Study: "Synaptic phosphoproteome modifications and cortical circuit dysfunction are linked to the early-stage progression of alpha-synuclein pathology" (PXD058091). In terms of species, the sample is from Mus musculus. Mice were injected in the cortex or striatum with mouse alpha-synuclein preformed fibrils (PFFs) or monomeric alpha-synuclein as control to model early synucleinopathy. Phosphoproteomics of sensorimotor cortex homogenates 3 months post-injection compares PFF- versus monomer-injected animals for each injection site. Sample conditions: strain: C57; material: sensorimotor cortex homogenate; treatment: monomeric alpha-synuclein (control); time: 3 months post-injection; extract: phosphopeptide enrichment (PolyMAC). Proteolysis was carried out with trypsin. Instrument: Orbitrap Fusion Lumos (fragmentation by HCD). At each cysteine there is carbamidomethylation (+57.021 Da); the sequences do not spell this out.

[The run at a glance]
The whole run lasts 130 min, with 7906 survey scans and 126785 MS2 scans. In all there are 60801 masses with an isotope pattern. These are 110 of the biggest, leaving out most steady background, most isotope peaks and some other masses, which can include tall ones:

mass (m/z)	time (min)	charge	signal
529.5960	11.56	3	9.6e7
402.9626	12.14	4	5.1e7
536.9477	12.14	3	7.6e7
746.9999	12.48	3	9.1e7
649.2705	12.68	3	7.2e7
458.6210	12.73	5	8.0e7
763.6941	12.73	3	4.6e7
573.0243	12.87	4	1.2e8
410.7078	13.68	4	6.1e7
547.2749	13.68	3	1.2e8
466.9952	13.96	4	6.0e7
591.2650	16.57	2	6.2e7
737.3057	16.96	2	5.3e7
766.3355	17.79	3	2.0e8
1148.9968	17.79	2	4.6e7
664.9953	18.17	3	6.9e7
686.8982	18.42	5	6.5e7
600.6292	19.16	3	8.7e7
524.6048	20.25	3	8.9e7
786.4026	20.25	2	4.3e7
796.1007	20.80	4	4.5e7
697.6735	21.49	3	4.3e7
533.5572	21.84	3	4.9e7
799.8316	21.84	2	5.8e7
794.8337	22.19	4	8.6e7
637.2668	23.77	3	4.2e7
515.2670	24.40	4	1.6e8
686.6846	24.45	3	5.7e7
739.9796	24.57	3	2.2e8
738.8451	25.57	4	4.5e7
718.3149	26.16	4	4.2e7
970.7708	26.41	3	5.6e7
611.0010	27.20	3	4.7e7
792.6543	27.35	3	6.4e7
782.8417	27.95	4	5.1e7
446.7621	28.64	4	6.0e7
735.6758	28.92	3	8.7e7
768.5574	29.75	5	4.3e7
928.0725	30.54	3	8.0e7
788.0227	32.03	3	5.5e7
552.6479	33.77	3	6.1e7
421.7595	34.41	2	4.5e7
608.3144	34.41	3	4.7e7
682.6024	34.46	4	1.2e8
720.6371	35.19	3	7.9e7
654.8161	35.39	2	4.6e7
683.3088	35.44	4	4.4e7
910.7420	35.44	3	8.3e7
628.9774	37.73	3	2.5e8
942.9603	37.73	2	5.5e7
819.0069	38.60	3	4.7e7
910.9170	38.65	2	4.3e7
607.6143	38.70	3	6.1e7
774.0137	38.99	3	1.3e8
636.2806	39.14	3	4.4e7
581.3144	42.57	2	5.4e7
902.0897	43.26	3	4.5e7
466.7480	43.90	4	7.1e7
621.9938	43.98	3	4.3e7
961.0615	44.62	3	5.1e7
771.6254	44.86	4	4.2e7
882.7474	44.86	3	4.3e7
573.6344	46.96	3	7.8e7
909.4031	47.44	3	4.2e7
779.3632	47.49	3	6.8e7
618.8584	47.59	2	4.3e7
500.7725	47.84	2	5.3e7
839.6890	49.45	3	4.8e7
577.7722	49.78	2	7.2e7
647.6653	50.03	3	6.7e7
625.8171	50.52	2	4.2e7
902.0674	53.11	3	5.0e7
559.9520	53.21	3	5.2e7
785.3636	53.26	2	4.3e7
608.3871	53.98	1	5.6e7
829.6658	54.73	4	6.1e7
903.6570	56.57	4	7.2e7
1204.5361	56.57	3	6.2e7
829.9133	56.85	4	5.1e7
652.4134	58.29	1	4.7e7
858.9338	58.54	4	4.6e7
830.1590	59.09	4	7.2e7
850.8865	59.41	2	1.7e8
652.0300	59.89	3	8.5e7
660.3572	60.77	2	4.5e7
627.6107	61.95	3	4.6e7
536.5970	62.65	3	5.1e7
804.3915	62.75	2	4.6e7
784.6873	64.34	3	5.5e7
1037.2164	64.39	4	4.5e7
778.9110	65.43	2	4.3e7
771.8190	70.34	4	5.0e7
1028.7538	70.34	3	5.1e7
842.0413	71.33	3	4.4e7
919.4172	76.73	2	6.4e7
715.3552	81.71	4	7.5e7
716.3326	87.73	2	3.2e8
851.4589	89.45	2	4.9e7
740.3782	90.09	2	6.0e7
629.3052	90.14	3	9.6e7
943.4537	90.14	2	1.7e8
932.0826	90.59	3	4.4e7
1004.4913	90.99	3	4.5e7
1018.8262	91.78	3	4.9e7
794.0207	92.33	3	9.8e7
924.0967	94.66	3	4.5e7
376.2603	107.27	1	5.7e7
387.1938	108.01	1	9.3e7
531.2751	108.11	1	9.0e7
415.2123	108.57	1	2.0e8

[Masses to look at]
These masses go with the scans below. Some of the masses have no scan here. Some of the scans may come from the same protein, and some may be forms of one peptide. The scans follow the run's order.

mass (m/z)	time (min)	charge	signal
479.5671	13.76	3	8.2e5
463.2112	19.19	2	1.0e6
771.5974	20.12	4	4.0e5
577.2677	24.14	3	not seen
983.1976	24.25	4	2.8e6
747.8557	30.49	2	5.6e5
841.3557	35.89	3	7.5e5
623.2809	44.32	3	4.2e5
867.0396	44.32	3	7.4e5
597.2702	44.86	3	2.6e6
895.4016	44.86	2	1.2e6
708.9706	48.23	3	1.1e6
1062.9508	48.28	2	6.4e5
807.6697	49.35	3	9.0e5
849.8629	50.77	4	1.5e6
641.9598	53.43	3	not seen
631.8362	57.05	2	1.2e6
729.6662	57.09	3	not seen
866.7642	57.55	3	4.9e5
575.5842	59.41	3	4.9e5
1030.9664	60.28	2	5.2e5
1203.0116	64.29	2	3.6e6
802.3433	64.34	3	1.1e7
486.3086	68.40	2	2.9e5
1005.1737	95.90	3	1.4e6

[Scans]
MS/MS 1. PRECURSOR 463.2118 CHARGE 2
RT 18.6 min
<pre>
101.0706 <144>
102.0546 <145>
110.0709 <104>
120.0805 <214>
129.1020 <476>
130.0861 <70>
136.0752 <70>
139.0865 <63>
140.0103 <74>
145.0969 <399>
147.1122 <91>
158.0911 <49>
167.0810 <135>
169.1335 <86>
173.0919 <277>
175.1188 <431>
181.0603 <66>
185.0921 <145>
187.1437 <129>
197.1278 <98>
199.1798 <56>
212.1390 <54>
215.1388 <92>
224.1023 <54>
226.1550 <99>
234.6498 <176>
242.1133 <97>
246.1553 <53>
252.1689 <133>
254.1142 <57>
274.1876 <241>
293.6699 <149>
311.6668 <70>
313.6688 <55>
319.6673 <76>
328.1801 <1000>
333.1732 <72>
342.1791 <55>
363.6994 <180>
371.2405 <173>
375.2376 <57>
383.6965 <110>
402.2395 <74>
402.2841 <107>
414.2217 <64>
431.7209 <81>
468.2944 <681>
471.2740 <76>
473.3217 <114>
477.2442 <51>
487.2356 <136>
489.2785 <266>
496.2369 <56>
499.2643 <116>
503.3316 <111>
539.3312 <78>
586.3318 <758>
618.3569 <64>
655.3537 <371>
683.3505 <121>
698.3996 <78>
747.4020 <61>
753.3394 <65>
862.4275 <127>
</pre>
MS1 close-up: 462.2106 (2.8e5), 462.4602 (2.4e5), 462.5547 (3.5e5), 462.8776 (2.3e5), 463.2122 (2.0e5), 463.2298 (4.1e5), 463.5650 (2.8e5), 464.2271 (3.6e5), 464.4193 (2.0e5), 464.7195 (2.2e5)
Proposed sequence: TAS(ph)PSQVR
Match confidence: 99%
Alternative assignments: -
Ion assignments: y1 175.1188, y2 274.1876, y4 489.2785, y5 586.3318, y5^2 293.6699, y6 753.3394, b2 173.0919, y1-17 158.0911, y4-18 471.2740, y6-98 655.3537, y6-98^2 328.1801, y7-98^2 363.6994, b3-98 242.1133, a2 145.0969, precursor-98^2 414.2217, int(PS-18) 167.0810, int(PS) 185.0921, immonium Q 101.0706

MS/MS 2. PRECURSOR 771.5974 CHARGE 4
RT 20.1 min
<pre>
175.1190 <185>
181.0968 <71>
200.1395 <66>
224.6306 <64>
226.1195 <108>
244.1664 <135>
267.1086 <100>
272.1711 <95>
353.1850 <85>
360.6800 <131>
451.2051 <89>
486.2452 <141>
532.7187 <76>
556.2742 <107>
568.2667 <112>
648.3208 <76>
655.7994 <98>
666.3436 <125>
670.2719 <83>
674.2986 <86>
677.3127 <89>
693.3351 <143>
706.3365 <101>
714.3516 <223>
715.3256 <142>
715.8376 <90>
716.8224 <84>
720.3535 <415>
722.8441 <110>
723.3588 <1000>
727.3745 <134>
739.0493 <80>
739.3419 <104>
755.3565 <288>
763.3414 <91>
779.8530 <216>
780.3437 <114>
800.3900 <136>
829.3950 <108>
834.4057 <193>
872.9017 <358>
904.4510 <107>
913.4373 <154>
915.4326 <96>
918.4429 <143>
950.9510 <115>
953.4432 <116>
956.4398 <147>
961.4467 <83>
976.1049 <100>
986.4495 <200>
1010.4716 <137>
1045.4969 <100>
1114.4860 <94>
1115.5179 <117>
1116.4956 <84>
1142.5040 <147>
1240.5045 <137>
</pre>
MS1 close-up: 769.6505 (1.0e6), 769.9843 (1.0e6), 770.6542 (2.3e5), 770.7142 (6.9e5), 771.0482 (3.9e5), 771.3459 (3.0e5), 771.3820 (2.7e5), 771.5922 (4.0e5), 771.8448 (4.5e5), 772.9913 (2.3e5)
Proposed sequence: S(ph)ASQERSLDEGVSVEGEKEHEPHSSHR
Match confidence: 55%
Alternative assignments: SAS(ph)QERSLDEGVSVEGEKEHEPHSSHR, 20%; SASQERS(ph)LDEGVSVEGEKEHEPHSSHR, 20%
Ion assignments (first sequence): y1 175.1190, y4 486.2452, y6 720.3535, y6^2 360.6800, y8 986.4495, y9 1115.5179, y12^2 715.3256, y13^2 779.8530, y14^2 829.3950, y15^2 872.9017, y17^2 950.9510, y18^3 677.3127, y22^3 834.4057, b11 1240.5045, b12^2 670.2719, b14^2 763.3414, y12-18^2 706.3365, y16-18^2 913.4373, b9-98 956.4398, b11-98 1142.5040, b14-98^2 714.3516, int(EH) 267.1086

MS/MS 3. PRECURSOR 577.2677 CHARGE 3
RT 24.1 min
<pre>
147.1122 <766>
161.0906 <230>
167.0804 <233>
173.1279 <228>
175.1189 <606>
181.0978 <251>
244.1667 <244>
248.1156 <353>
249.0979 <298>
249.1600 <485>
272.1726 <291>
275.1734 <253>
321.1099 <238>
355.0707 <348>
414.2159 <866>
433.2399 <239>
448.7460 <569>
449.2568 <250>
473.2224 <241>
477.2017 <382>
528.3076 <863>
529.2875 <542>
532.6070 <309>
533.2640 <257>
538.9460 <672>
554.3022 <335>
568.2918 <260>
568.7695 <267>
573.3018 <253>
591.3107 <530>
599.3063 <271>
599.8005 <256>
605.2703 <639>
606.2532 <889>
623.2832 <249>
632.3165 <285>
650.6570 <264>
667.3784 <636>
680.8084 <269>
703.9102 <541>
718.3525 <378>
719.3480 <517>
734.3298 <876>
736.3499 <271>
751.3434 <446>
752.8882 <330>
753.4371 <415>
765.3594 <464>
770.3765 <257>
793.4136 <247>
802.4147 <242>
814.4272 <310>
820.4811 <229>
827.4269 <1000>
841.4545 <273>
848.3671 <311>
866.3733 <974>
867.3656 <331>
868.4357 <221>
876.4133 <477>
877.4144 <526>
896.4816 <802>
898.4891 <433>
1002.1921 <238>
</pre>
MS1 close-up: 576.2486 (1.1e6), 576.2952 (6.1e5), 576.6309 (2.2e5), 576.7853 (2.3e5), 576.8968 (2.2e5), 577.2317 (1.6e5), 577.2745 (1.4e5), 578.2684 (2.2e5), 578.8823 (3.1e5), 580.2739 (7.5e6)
Proposed sequence: LKS(ph)DGALVDCGTSAQK
Match confidence: 99%
Alternative assignments: -
Ion assignments: y1 147.1122, y2 275.1734, y4 433.2399, y6 591.3107, y7 751.3434, y8 866.3733, b7 765.3594, y6-18 573.3018, y8-18 848.3671, b6-98 554.3022, b7-98 667.3784

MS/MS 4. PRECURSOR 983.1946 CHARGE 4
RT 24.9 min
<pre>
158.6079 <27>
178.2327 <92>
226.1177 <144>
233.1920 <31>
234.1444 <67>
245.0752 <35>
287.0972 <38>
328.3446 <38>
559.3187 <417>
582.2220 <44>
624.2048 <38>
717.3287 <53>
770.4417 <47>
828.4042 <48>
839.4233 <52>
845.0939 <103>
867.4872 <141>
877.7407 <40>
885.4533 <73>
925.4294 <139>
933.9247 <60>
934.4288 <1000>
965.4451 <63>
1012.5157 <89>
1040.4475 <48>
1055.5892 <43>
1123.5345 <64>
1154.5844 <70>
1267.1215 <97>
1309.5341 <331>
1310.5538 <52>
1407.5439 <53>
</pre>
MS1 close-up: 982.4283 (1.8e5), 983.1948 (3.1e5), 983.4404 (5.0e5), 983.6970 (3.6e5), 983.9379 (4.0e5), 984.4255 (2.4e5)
Proposed sequence: DGGGENTDEAQPQPQSQS(ph)PSSNKRPSNSTPPPTQLSK isolated at M+1
Match confidence: 15%
Alternative assignments: DGGGENTDEAQPQPQSQSPSSN(deam)KRPS(ph)NSTPPPTQLSK, 10%; DGGGENTDEAQPQPQSQSPSSNKRPS(ph)N(deam)STPPPTQLSK, 10%; DGGGENTDEAQPQPQSQSPSSNKRPSNST(ph)PPPTQLSK isolated at M+1, 5%; none of these, 60%
Ion assignments (first sequence): y2 234.1444, y7 770.4417, y8 867.4872, y10 1055.5892, y23^2 1267.1215, b4 287.0972, y5-17 559.3187

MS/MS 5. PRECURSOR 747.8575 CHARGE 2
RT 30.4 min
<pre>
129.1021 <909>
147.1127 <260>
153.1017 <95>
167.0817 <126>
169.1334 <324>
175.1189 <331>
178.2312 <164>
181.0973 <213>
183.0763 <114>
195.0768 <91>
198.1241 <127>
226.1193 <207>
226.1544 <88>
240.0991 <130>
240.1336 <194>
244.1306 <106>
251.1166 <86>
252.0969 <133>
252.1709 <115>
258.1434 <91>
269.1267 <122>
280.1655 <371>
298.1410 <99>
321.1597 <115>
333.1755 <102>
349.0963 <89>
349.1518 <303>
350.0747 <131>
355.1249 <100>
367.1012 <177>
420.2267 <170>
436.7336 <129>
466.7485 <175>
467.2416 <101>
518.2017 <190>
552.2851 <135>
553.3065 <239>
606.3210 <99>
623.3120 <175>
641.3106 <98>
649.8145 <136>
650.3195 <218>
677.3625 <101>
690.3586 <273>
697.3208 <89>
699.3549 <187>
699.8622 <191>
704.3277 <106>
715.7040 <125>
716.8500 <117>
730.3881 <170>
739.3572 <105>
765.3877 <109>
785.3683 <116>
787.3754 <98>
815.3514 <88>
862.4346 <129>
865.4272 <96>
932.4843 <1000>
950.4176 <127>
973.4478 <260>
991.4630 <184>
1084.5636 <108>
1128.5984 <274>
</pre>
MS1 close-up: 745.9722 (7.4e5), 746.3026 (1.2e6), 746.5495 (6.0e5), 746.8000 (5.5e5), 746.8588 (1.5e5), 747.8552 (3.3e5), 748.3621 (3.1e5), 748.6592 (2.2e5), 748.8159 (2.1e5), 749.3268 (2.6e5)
Proposed sequence: QGT(ph)PVPASGPAAAYK
Match confidence: 90%
Alternative assignments: -
Ion assignments: y1 147.1127, y7 677.3625, y10 932.4843, y10^2 466.7485, y12 1128.5984, b3 367.1012, y1-18 129.1021, y13-98^2 606.3210, b3-98 269.1267, b3-17 350.0747, int(GPA) 226.1193, int(PAA) 240.1336

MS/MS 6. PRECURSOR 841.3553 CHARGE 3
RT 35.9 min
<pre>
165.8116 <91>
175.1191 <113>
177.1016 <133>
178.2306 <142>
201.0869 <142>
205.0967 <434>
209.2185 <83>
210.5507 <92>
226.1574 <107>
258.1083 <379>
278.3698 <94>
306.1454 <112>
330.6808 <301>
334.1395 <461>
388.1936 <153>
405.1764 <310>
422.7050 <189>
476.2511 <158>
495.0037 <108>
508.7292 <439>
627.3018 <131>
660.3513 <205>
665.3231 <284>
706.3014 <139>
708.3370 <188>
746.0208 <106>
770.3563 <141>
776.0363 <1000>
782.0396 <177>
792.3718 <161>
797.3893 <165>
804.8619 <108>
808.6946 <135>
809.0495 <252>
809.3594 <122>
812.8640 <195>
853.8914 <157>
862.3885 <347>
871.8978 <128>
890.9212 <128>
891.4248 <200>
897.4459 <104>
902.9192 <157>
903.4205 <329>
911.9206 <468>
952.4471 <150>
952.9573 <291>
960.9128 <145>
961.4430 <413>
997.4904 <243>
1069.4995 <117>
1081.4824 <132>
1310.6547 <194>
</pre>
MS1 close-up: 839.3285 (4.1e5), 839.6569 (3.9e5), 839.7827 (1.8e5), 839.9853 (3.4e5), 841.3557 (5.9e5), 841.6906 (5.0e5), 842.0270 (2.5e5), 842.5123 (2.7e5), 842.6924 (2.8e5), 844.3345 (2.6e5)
Proposed sequence: FGEAVVVGRPGS(ph)GDGDS(ph)DQSRNR
Match confidence: 90%
Alternative assignments: -
Ion assignments: y1 175.1191, y5 660.3513, y5^2 330.6808, y6^2 388.1936, b2 205.0967, b3 334.1395, b4 405.1764, y7-98^2 422.7050, y9-98^2 508.7292, y18-98^2 960.9128, b14-98 1310.6547, a2 177.1016, a3 306.1454, precursor-98^3 808.6946, int(GEA) 258.1083

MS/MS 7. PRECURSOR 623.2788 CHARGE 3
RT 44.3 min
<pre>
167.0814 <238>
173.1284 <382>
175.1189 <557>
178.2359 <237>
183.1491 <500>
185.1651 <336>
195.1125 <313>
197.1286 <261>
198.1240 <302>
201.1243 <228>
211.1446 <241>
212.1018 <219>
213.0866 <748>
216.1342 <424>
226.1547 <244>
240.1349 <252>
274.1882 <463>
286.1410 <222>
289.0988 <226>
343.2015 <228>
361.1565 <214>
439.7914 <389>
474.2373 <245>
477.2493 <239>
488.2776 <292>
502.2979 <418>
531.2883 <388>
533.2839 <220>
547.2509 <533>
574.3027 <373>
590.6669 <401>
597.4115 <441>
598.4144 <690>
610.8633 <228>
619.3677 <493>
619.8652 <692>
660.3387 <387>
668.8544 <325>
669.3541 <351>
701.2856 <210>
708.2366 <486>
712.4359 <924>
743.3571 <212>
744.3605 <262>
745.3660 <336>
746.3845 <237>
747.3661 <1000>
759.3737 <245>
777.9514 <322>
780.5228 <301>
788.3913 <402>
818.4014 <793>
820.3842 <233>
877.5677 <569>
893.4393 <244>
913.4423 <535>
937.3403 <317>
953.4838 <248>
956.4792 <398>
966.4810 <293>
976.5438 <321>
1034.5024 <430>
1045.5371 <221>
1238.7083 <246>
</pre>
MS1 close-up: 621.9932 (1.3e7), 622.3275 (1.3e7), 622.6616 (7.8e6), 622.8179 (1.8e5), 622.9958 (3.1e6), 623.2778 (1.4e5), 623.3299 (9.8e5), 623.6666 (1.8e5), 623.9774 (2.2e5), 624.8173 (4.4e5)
Proposed sequence: RESDGT(ph)PGGLASLENER
Match confidence: 45%
Alternative assignments: RES(ph)DGTPGGLASLENER, 45%
Ion assignments (first sequence): y1 175.1189, y4 547.2509, y5 660.3387, y6 747.3661, y7 818.4014, y10 1045.5371, b9 937.3403, b6-18 708.2366

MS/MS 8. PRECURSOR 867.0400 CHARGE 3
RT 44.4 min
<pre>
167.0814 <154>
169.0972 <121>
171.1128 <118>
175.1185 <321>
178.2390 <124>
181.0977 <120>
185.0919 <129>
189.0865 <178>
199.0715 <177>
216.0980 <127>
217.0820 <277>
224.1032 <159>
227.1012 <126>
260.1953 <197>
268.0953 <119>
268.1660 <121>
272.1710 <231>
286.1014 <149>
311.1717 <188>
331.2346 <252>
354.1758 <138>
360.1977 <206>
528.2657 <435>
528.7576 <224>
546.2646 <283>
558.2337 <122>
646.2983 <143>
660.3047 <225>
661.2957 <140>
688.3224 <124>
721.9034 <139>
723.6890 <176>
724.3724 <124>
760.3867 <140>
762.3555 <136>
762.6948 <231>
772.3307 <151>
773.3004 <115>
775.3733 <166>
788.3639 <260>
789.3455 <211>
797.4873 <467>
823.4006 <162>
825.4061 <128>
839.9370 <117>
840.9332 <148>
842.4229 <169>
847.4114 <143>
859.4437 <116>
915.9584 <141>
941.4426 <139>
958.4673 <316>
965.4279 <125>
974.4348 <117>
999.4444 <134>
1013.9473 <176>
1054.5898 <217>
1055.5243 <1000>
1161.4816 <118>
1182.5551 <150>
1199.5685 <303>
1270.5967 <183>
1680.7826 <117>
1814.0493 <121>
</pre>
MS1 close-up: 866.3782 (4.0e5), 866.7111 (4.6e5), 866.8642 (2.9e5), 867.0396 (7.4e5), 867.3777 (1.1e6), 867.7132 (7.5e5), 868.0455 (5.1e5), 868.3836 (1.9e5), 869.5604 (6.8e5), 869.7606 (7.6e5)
Proposed sequence: SES(ph)PTADSDASS(ph)LHEQPQQIAIK
Match confidence: 20%
Alternative assignments: SES(ph)PTADSDAS(ph)SLHEQPQQIAIK, 15%; SES(ph)PTADS(ph)DASSLHEQPQQIAIK, 15%; SES(ph)PT(ph)ADSDASSLHEQPQQIAIK, 10%; none of these, 40%
Ion assignments (first sequence): y2 260.1953, y3 331.2346, y7 797.4873, y9 1054.5898, b2 217.0820, y17-17^2 965.4279, b2-18 199.0715, b3-98 286.1014, a2 189.0865

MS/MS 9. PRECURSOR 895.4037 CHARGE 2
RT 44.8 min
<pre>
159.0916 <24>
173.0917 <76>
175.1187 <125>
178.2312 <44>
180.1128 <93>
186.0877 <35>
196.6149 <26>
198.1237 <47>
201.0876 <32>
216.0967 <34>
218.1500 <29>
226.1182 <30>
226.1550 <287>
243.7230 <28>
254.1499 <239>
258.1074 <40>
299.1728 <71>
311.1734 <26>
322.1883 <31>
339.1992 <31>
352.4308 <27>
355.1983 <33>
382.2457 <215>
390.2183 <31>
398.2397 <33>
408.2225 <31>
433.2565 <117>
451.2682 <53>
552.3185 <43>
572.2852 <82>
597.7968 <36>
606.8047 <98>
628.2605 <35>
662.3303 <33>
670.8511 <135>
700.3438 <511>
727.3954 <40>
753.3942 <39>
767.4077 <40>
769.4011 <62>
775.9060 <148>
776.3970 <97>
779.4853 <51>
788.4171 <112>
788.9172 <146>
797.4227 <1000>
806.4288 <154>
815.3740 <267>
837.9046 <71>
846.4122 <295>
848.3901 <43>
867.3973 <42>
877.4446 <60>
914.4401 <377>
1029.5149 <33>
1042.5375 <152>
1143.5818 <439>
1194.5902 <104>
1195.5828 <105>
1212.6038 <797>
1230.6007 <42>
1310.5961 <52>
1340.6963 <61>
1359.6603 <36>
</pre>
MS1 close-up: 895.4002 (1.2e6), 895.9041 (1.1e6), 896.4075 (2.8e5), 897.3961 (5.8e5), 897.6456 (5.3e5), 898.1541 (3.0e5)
Proposed sequence: AS(ph)IKS(ph)TKVDGASYFR
Match confidence: 95%
Alternative assignments: -
Ion assignments: y1 175.1187, y2 322.1883, y4 572.2852, y6 700.3438, y7 815.3740, y8 914.4401, y9 1042.5375, y10 1143.5818, y11 1310.5961, y11-98 1212.6038, y11-98^2 606.8047, y12-98 1340.6963, y12-98^2 670.8511, y13-98^2 727.3954, b3-98 254.1499, b4-98 382.2457, precursor-98^2 846.4122, int(GAS) 216.0967

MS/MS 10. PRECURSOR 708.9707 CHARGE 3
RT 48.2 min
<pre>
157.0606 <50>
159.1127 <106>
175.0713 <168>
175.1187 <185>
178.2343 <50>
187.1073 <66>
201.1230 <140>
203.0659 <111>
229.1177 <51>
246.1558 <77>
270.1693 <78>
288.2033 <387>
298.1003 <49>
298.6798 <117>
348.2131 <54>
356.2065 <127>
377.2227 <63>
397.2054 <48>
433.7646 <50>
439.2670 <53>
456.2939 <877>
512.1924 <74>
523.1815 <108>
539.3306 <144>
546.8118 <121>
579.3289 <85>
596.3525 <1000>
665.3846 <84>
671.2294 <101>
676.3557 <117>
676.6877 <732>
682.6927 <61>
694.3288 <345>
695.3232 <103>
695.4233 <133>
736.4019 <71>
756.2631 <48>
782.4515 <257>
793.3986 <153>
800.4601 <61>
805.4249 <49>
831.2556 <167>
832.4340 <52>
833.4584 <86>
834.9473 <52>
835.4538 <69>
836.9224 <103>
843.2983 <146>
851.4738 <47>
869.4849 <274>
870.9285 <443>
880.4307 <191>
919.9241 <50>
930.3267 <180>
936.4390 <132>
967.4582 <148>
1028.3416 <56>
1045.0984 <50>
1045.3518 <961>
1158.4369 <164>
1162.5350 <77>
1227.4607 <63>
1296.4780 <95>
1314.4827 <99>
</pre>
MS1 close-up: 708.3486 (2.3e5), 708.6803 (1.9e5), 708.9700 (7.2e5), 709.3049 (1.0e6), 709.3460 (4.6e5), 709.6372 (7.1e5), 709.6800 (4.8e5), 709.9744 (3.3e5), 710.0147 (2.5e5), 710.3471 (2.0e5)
Proposed sequence: DSSDEHCVDISSVGT(ph)PLAR
Match confidence: 99%
Alternative assignments: -
Ion assignments: y1 175.1187, y2 246.1558, y4 456.2939, y6 694.3288, y7 793.3986, y7^2 397.2054, y8 880.4307, y9 967.4582, b2 203.0659, b6 671.2294, b7 831.2556, b8 930.3267, b9 1045.3518, b9^2 523.1815, b10 1158.4369, y4-17 439.2670, y5-98 539.3306, y5-98^2 270.1693, y6-98 596.3525, y6-98^2 298.6798, y7-98 695.4233, y7-98^2 348.2131, y8-98 782.4515, y9-98 869.4849, b11-18 1227.4607, b12-18 1314.4827, a2 175.0713, int(SV-28) 159.1127, int(SV) 187.1073, int(IS) 201.1230, int(DI) 229.1177, int(HCVD) 512.1924

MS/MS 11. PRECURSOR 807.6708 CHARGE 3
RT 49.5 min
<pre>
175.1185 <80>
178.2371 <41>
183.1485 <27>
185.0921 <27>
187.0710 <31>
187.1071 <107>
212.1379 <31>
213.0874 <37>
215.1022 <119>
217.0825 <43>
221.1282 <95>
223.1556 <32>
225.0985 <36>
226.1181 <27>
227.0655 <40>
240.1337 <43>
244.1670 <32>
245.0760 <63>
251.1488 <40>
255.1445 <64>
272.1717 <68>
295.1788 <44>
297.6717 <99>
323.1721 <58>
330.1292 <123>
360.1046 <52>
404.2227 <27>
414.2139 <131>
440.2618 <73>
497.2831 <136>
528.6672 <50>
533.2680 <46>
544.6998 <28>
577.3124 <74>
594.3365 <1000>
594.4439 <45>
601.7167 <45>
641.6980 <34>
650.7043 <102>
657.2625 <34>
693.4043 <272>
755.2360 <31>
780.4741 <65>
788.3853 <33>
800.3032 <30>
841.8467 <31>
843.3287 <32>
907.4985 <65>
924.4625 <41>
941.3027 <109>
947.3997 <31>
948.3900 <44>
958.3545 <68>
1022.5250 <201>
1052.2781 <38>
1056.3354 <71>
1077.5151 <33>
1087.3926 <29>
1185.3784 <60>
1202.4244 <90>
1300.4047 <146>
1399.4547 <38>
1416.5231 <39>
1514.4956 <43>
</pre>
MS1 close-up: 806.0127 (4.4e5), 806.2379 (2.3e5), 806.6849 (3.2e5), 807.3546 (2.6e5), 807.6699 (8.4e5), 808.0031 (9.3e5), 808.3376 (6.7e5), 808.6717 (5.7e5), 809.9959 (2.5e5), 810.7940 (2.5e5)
Proposed sequence: TFS(ph)HSDGEDEDVDVDVPGPAPR
Match confidence: 40%
Alternative assignments: TFSHS(ph)DGEDEDVDVDVPGPAPR, 40%; T(ph)FSHSDGEDEDVDVDVPGPAPR, 20%
Ion assignments (first sequence): y1 175.1185, y2 272.1717, y4 440.2618, y5 497.2831, y6 594.3365, y6^2 297.6717, y7 693.4043, y9 907.4985, y10 1022.5250, b6 755.2360, b8 941.3027, b9 1056.3354, b9^2 528.6672, b10 1185.3784, b11 1300.4047, b11^2 650.7043, b13 1514.4956, y2-17 255.1445, y6-17 577.3124, b6-98 657.2625, b8-98 843.3287, b9-98 958.3545, b10-98 1087.3926, b11-98 1202.4244, b11-98^2 601.7167, b11-18^2 641.6980, b13-98 1416.5231, a2 221.1282, int(GE) 187.0710, int(DV-28) 187.1071, int(DV) 215.1022, int(ED-28) 217.0825, int(HS) 225.0985, int(GPA) 226.1181, int(ED-18) 227.0655, int(ED) 245.0760, int(PGPA) 323.1721, int(DVD) 330.1292, int(DED) 360.1046

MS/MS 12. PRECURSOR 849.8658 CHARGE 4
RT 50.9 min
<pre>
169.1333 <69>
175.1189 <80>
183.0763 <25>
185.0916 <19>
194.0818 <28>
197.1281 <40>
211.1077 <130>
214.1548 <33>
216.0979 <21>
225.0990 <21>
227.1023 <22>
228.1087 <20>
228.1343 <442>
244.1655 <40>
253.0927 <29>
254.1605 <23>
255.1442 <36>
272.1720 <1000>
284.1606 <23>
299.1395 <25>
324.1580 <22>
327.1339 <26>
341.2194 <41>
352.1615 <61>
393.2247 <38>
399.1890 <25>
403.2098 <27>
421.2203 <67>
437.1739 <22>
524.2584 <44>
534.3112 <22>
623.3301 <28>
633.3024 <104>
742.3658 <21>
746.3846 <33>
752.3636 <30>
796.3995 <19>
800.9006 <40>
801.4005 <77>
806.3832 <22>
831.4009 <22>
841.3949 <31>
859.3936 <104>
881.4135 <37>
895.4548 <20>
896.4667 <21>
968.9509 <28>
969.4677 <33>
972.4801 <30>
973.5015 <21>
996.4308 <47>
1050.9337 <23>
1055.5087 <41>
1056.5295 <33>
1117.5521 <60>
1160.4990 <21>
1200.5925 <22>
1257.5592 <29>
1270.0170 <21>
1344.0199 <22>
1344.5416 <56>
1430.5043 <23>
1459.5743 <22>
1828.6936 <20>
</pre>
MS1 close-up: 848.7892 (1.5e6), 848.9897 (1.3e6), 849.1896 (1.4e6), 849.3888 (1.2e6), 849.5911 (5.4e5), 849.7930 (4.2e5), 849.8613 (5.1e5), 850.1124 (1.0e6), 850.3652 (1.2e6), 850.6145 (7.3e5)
Proposed sequence: VQIPVSHPDPEPVS(ph)DNEDDSYDEEVHDPR
Match confidence: 45%
Alternative assignments: VQIPVS(ph)HPDPEPVSDNEDDSYDEEVHDPR, 20%; VQIPVSHPDPEPVSDNEDDS(ph)YDEEVHDPR, 20%; VQIPVSHPDPEPVSDNEDDSY(ph)DEEVHDPR, 5%
Ion assignments (first sequence): y1 175.1189, y2 272.1720, y4 524.2584, y5 623.3301, y6 752.3636, y7 881.4135, y8 996.4308, b2 228.1343, b3 341.2194, b9 973.5015, y2-18 254.1605, y2-17 255.1442, y11-17 1344.5416, y12-17 1459.5743, b2-17 211.1077, int(PV-28) 169.1333, int(PV) 197.1281, int(SH) 225.0990, int(PE) 227.1023, int(HD) 253.0927, int(PVS) 284.1606, int(PEP) 324.1580, int(VHD) 352.1615, int(PVSH) 421.2203, int(PVSHPD) 633.3024

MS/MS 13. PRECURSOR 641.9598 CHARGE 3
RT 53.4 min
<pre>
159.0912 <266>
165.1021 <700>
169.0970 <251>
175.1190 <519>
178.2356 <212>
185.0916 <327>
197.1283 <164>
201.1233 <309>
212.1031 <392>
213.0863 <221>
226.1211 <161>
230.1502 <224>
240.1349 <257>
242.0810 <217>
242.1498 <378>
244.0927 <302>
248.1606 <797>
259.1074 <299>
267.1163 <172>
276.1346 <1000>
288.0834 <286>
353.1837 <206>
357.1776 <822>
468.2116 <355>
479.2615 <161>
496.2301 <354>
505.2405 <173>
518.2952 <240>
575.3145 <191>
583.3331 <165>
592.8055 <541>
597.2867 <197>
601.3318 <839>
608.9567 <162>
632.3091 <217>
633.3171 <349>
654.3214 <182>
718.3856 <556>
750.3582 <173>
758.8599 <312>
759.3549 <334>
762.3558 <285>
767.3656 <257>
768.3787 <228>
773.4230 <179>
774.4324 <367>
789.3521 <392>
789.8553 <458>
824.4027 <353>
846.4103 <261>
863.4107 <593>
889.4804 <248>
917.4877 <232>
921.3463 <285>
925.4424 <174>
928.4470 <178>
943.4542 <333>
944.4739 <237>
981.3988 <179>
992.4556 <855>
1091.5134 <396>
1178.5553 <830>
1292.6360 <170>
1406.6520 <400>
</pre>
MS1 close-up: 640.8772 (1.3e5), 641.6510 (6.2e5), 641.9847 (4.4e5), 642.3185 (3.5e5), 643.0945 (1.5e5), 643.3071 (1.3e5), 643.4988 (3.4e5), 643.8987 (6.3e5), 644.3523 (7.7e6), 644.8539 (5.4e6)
Proposed sequence: AKEVS(ph)PMSAPNMPSIER
Match confidence: 75%
Alternative assignments: AKEVSPMS(ph)APNMPSIER, 10%
Ion assignments (first sequence): y1 175.1190, y5 601.3318, y7 846.4103, y8 943.4542, b9 981.3988, y8-18 925.4424, y14-18^2 789.3521, y14-18^2+i 789.8553
Probably mixed in: FQIQDISVETEDNKEK, charge 3, m/z 641.65; its peaks: b2 276.1346, y4 518.2952, y5 633.3171, y6 762.3558, y7 863.4107, y8 992.4556, y9 1091.5134, y10 1178.5553, y12 1406.6520

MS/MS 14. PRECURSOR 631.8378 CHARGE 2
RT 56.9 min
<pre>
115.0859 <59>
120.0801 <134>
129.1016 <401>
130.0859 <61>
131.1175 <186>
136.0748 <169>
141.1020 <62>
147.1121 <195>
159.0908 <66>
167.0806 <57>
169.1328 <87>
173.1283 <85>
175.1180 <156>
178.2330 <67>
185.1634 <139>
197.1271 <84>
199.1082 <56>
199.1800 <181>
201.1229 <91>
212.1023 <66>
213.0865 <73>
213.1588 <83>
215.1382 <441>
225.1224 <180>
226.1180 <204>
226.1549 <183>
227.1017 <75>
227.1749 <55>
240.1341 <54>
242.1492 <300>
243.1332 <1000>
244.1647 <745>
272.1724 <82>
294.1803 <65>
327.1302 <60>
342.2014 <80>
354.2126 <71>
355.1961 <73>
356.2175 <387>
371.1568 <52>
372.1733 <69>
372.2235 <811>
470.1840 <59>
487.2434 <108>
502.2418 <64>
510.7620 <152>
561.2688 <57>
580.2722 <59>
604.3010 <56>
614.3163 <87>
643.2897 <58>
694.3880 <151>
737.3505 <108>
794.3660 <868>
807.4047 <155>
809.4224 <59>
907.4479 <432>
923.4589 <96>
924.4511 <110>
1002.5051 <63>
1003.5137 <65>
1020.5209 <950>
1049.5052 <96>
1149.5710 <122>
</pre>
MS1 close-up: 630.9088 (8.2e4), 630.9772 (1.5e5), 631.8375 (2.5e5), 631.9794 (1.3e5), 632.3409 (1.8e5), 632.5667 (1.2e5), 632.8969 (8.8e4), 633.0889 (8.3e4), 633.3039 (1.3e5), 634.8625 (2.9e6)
Proposed sequence: IELLGSYDPQK
Match confidence: 98%
Alternative assignments: -
Ion assignments: y1 147.1121, y3 372.2235, y4 487.2434, y6 737.3505, y7 794.3660, y8 907.4479, y9 1020.5209, y9^2 510.7620, y10 1149.5710, b2 243.1332, b3 356.2175, y1-18 129.1016, y1-17 130.0859, y3-18 354.2126, y3-17 355.1961, y9-17 1003.5137, b2-18 225.1224, a2 215.1382, int(LL-28) 199.1800, int(DP) 213.0865, int(PQ) 226.1180, int(LL) 227.1749, immonium Y 136.0748

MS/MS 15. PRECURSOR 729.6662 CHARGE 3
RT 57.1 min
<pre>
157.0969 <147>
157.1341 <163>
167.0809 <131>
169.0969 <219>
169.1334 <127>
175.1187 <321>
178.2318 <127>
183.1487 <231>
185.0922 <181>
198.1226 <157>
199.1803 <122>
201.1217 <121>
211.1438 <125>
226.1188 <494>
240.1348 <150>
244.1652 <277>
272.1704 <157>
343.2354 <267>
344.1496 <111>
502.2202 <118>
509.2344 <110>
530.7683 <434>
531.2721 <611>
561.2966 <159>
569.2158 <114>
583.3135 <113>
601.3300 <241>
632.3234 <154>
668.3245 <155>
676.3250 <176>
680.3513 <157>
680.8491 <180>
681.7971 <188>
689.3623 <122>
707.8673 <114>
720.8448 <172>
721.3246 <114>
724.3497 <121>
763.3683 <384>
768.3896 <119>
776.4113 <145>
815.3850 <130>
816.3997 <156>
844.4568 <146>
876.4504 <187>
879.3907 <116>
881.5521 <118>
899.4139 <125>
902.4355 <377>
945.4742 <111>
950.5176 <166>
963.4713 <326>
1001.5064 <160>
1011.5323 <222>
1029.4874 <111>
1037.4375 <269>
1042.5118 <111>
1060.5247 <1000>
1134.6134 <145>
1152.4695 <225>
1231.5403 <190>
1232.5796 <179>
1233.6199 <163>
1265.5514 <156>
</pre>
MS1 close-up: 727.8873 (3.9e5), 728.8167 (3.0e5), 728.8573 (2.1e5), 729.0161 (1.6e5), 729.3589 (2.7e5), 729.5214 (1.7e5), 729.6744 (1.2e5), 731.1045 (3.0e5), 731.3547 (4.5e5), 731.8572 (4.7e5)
Proposed sequence: QGTGS(ph)LSESSIPSISDTSTPR
Match confidence: 40%
Alternative assignments: QGTGSLS(ph)ESSIPSISDTSTPR, 20%; QGT(ph)GSLSESSIPSISDTSTPR, 10%; QGTGSLSES(ph)SIPSISDTSTPR, 10%; none of these, 20%
Ion assignments (first sequence): y1 175.1187, y2 272.1704, y5 561.2966, y6 676.3250, y7 763.3683, y8 876.4504, y9 963.4713, y10 1060.5247, y10^2 530.7683, b4 344.1496, y9-18 945.4742, y10-18 1042.5118, b11-98 1029.4874

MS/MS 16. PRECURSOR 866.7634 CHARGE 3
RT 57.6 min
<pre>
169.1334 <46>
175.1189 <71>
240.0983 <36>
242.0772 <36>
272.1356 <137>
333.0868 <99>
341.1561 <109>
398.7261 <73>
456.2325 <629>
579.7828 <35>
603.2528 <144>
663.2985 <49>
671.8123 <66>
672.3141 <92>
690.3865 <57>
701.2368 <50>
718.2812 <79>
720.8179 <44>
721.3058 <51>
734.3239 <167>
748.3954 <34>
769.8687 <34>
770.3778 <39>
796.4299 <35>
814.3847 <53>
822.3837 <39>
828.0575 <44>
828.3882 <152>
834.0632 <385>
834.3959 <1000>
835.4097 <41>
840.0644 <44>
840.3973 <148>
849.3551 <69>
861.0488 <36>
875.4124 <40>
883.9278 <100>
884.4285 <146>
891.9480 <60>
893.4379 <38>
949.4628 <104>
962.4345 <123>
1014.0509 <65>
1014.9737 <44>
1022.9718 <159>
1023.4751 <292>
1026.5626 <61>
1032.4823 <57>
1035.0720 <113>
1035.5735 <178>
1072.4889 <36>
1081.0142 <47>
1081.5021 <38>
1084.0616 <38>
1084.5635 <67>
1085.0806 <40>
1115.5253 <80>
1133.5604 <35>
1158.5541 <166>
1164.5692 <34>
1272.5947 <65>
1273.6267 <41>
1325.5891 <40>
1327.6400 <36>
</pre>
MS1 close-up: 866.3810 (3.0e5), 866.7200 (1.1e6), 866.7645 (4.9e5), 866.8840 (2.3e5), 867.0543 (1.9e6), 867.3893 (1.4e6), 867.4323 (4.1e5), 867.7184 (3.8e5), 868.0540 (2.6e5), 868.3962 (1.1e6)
Proposed sequence: DGCVPVFQVRPTAPPT(ph)PSSRPPR
Match confidence: 70%
Alternative assignments: DGCVPVFQVRPT(ph)APPTPSSRPPR, 15%; none of these, 15%
Ion assignments (first sequence): y1 175.1189, y7 796.4299, y7^2 398.7261, y12^2 672.3141, y19^2 1084.0616, b3 333.0868, b10 1158.5541, b10^2 579.7828, b20^2 1115.5253, y19-98^2 1035.0720, y19-98^2+i 1035.5735, y19^2+i 1084.5635

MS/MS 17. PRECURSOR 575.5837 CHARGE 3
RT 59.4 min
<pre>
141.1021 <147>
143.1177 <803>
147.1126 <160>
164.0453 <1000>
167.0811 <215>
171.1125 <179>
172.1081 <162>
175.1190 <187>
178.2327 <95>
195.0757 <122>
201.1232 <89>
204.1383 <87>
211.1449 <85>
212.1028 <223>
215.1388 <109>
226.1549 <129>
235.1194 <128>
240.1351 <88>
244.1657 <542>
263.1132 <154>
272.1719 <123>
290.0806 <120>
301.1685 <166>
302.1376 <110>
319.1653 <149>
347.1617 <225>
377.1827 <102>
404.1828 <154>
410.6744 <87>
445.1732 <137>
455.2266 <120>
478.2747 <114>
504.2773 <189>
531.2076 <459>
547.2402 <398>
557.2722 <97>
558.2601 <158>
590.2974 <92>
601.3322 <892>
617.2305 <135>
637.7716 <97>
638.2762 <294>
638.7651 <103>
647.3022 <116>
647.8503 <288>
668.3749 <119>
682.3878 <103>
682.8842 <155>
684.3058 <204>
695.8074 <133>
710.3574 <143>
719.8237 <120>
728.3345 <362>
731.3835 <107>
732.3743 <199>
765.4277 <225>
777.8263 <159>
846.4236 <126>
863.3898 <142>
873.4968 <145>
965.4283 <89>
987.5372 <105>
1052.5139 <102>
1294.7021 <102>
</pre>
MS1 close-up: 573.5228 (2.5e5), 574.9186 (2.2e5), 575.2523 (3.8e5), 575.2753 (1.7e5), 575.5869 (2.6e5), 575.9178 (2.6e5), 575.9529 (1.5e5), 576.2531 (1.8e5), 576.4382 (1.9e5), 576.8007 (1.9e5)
Proposed sequence: EVS(ph)PMSAPNMPSIER
Match confidence: 65%
Alternative assignments: EVSPMS(ph)APNMPSIER, 25%
Ion assignments (first sequence): y1 175.1190, y4 504.2773, y5 601.3322, y5^2 301.1685, y6 732.3743, y7 846.4236, b7-98 684.3058, a2 201.1232

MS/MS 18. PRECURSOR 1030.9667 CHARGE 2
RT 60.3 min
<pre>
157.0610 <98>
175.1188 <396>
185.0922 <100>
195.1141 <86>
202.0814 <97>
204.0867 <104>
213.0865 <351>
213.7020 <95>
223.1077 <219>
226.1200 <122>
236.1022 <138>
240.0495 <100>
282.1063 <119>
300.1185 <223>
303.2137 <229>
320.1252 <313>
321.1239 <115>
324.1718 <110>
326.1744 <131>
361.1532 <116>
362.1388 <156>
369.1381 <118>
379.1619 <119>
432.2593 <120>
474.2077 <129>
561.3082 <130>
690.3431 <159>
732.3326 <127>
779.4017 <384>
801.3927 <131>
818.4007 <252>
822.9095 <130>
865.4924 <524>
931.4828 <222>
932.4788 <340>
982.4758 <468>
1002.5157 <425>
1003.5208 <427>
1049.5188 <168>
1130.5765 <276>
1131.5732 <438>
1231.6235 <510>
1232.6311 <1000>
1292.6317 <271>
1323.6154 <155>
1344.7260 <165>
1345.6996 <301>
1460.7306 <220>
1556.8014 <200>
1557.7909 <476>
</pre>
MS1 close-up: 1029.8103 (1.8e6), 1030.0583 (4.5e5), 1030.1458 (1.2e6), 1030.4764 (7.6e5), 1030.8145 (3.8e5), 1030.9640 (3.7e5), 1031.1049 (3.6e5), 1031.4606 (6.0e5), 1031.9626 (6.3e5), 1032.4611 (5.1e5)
Proposed sequence: S(ph)YSSPDITQALQEEEKR
Match confidence: 60%
Alternative assignments: SYS(ph)SPDITQALQEEEKR, 25%; SYSS(ph)PDITQALQEEEKR, 10%
Ion assignments (first sequence): y1 175.1188, y2 303.2137, y3 432.2593, y4 561.3082, y5 690.3431, y6 818.4007, y7 931.4828, y8 1002.5157, y9 1130.5765, y10 1231.6235, y11 1344.7260, y13 1556.8014, b3-98 320.1252, b7-98 732.3326, int(SPD-18) 282.1063, int(SPD) 300.1185, y8+i 1003.5208

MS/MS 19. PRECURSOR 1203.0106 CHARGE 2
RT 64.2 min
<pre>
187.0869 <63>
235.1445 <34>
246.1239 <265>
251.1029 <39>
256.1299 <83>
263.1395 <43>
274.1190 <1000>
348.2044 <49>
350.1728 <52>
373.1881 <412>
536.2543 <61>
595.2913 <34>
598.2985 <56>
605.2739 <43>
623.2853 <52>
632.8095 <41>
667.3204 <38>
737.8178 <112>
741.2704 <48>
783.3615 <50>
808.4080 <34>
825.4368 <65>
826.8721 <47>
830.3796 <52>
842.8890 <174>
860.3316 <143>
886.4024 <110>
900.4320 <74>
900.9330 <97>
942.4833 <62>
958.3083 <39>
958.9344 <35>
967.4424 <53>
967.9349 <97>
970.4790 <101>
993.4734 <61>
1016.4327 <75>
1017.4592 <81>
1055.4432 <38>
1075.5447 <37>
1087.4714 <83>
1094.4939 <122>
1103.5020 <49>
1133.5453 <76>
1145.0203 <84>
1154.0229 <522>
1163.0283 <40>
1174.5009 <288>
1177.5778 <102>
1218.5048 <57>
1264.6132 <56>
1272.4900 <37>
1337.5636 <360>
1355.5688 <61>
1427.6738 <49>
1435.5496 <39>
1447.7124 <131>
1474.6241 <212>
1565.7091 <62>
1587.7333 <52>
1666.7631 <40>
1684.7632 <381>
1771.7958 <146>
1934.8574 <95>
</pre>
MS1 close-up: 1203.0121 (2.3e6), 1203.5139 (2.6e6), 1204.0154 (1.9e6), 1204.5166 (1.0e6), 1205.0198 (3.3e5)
Proposed sequence: SWVYSPLHYSARPAS(ph)DGESDT
Match confidence: 95%
Alternative assignments: -
Ion assignments: y9 958.3083, y12 1272.4900, y13 1435.5496, b2 274.1190, b3 373.1881, b4 536.2543, b5 623.2853, b8 970.4790, b9 1133.5453, b12 1447.7124, b14^2 808.4080, y9-98 860.3316, y10-98 1016.4327, y11-98 1087.4714, y12-98 1174.5009, y13-98 1337.5636, y14-98 1474.6241, y14-98^2 737.8178, y15-98 1587.7333, y16-98 1684.7632, y16-98^2 842.8890, y17-98 1771.7958, y17-98^2 886.4024, y18-98 1934.8574, y18-98^2 967.9349, y19-98^2 1017.4592, b5-18 605.2739, b16-98^2 900.4320, b18-98^2 993.4734, b20-98^2 1094.4939, a2 246.1239, a5 595.2913, a8 942.4833, precursor-98^2 1154.0229, int(VY-28) 235.1445, int(YS) 251.1029, int(VY) 263.1395, int(PLH) 348.2044, int(VYS) 350.1728, int(PLHYS) 598.2985, b16-98^2+i 900.9330

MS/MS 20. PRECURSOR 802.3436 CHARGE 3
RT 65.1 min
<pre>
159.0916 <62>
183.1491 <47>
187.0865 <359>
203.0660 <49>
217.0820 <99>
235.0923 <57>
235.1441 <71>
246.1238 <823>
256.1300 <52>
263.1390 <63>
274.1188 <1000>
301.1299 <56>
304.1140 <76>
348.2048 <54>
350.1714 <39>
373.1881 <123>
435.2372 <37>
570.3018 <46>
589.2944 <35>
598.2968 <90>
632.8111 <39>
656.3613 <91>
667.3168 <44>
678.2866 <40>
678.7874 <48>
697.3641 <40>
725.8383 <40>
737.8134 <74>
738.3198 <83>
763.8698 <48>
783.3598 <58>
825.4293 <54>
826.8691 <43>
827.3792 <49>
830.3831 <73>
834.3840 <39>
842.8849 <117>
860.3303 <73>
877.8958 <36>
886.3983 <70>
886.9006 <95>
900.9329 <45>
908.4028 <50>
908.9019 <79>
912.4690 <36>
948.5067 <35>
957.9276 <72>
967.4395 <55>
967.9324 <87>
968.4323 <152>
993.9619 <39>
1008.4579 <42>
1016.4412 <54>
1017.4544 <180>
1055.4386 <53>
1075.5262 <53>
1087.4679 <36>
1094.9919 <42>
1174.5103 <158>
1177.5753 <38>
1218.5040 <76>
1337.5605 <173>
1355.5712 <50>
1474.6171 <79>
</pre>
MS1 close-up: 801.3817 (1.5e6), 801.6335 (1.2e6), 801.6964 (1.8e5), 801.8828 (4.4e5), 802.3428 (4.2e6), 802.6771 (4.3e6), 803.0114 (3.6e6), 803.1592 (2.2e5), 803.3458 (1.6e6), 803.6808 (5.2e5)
Proposed sequence: SWVYSPLHYSARPAS(ph)DGESDT
Match confidence: 75%
Alternative assignments: SWVYSPLHYS(ph)ARPASDGESDT, 15%; SWVYSPLHYSARPASDGES(ph)DT, 10%
Ion assignments (first sequence): y2 235.0923, b2 274.1188, b3 373.1881, y2-18 217.0820, y3-18 304.1140, y9-98 860.3303, y10-98 1016.4412, y11-98 1087.4679, y12-98 1174.5103, y13-98 1337.5605, y14-98 1474.6171, y14-98^2 737.8134, y16-98^2 842.8849, y17-98^2 886.3983, y18-98^2 967.9324, y19-98^2 1017.4544, b13-18^2 763.8698, a2 246.1238, int(SD) 203.0660, int(VY-28) 235.1441, int(VY) 263.1390, int(HY) 301.1299, int(PLH) 348.2048, int(VYS) 350.1714, int(SPLH) 435.2372, int(PLHYS) 598.2968, immonium W 159.0916, y14-98^2+i 738.3198, y17-98^2+i 886.9006, y18-98^2+i 968.4323

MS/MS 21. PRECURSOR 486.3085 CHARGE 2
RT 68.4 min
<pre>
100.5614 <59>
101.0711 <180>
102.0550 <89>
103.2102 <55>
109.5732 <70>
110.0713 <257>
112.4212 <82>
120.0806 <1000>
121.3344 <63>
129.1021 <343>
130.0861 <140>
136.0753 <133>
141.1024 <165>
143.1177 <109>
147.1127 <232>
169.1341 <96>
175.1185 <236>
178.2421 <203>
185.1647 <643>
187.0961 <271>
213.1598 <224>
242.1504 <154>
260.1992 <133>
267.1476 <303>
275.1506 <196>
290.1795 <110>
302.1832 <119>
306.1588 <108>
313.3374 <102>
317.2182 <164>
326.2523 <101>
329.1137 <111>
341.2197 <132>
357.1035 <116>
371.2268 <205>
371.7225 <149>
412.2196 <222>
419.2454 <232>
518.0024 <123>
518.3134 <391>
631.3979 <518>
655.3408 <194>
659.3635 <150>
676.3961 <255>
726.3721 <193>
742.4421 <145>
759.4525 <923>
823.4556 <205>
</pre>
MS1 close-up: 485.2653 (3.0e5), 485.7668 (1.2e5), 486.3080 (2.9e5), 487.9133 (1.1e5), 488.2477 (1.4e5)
Proposed sequence: VIQIVLMR
Match confidence: 99%
Alternative assignments: -
Ion assignments: y1 175.1185, y2 306.1588, y3 419.2454, y4 518.3134, y5 631.3979, y6 759.4525, b2 213.1598, b3 341.2197, y6-17 742.4421, y6-17^2 371.7225, a2 185.1647, immonium Q 101.0711

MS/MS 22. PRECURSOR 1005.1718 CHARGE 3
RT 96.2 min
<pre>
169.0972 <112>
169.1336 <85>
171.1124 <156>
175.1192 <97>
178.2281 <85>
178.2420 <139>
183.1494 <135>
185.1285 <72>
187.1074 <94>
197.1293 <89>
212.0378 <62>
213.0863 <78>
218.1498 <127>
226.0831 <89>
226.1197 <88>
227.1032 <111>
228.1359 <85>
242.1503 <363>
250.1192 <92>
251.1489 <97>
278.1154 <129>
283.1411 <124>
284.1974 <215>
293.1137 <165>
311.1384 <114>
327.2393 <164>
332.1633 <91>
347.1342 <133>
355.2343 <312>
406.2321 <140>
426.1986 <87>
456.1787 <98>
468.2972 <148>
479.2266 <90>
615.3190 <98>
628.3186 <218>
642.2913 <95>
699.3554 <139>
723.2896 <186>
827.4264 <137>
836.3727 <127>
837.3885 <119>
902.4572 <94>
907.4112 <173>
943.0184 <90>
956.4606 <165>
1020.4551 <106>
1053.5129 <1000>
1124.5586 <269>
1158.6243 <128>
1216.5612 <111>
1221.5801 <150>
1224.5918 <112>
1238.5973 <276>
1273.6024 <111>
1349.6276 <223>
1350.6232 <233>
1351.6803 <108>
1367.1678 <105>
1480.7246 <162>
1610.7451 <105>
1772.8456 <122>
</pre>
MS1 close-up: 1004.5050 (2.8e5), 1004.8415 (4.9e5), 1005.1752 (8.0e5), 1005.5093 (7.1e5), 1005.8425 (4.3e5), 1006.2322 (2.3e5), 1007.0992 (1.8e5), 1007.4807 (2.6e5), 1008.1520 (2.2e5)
Proposed sequence: not identified
Seems to contain ions of: LGLALNYSVFYYEIQNAPEQACHLAK, charge 3, m/z 1004.84; its peaks: b2 171.1124, y2 218.1498, b3 284.1974, b4 355.2343, y8 956.4606, y9 1053.5129, y10 1124.5586, y11 1238.5973

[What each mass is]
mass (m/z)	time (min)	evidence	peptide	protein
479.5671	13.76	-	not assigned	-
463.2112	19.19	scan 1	TAS(ph)PSQVR	Fth1
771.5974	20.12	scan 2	S(ph)ASQERSLDEGVSVEGEKEHEPHSSHR (site uncertain)	Cacna1e
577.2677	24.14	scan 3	LKS(ph)DGALVDCGTSAQK	Spr
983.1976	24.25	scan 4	DGGGENTDEAQPQPQSQS(ph)PSSNKRPSNSTPPPTQLSK isolated at M+1 (only a guess)	Ppp2r5d, if the peptide is right
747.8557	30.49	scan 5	QGT(ph)PVPASGPAAAYK	Cacna1e
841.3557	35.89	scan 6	FGEAVVVGRPGS(ph)GDGDS(ph)DQSRNR	Cacna1e
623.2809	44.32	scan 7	RESDGT(ph)PGGLASLENER (site uncertain)	Sorbs1
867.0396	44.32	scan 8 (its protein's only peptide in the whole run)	SES(ph)PTADSDASS(ph)LHEQPQQIAIK (only a guess)	Mfap3l, if the peptide is right (rests on one peptide)
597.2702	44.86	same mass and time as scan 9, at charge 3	AS(ph)IKS(ph)TKVDGASYFR	Cacna1e
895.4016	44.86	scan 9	AS(ph)IKS(ph)TKVDGASYFR	Cacna1e
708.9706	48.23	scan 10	DSSDEHCVDISSVGT(ph)PLAR	Cacna1e
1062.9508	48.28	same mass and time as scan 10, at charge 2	DSSDEHCVDISSVGT(ph)PLAR	Cacna1e
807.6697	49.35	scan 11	TFS(ph)HSDGEDEDVDVDVPGPAPR (site uncertain)	Pde8a
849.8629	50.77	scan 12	VQIPVSHPDPEPVS(ph)DNEDDSYDEEVHDPR (site uncertain)	Tjp1
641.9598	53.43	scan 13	AKEVS(ph)PMSAPNMPSIER (site uncertain)	Cacna1e
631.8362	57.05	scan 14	IELLGSYDPQK	Acp1
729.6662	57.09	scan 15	QGTGS(ph)LSESSIPSISDTSTPR (site uncertain)	Cacna1e
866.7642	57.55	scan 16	DGCVPVFQVRPTAPPT(ph)PSSRPPR (site uncertain)	Xkr4
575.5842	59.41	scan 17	EVS(ph)PMSAPNMPSIER (site uncertain)	Cacna1e
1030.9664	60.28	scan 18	S(ph)YSSPDITQALQEEEKR (site uncertain)	Usp8
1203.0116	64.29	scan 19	SWVYSPLHYSARPAS(ph)DGESDT	Pip5k1c
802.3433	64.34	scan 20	SWVYSPLHYSARPAS(ph)DGESDT (site uncertain)	Pip5k1c
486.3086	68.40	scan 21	VIQIVLMR	Prkcd
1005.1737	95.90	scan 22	not assigned	-

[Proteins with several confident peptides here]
- Scans 2, 5, 6, 9, 10, 13, 15 and 17: 8 peptides of Voltage-dependent R-type calcium channel subunit alpha-1E (Cacna1e, Q61290). These scans cover residues 4-41, 427-460, 733-749, 942-968 and 2093-2113 of its 2272 residues.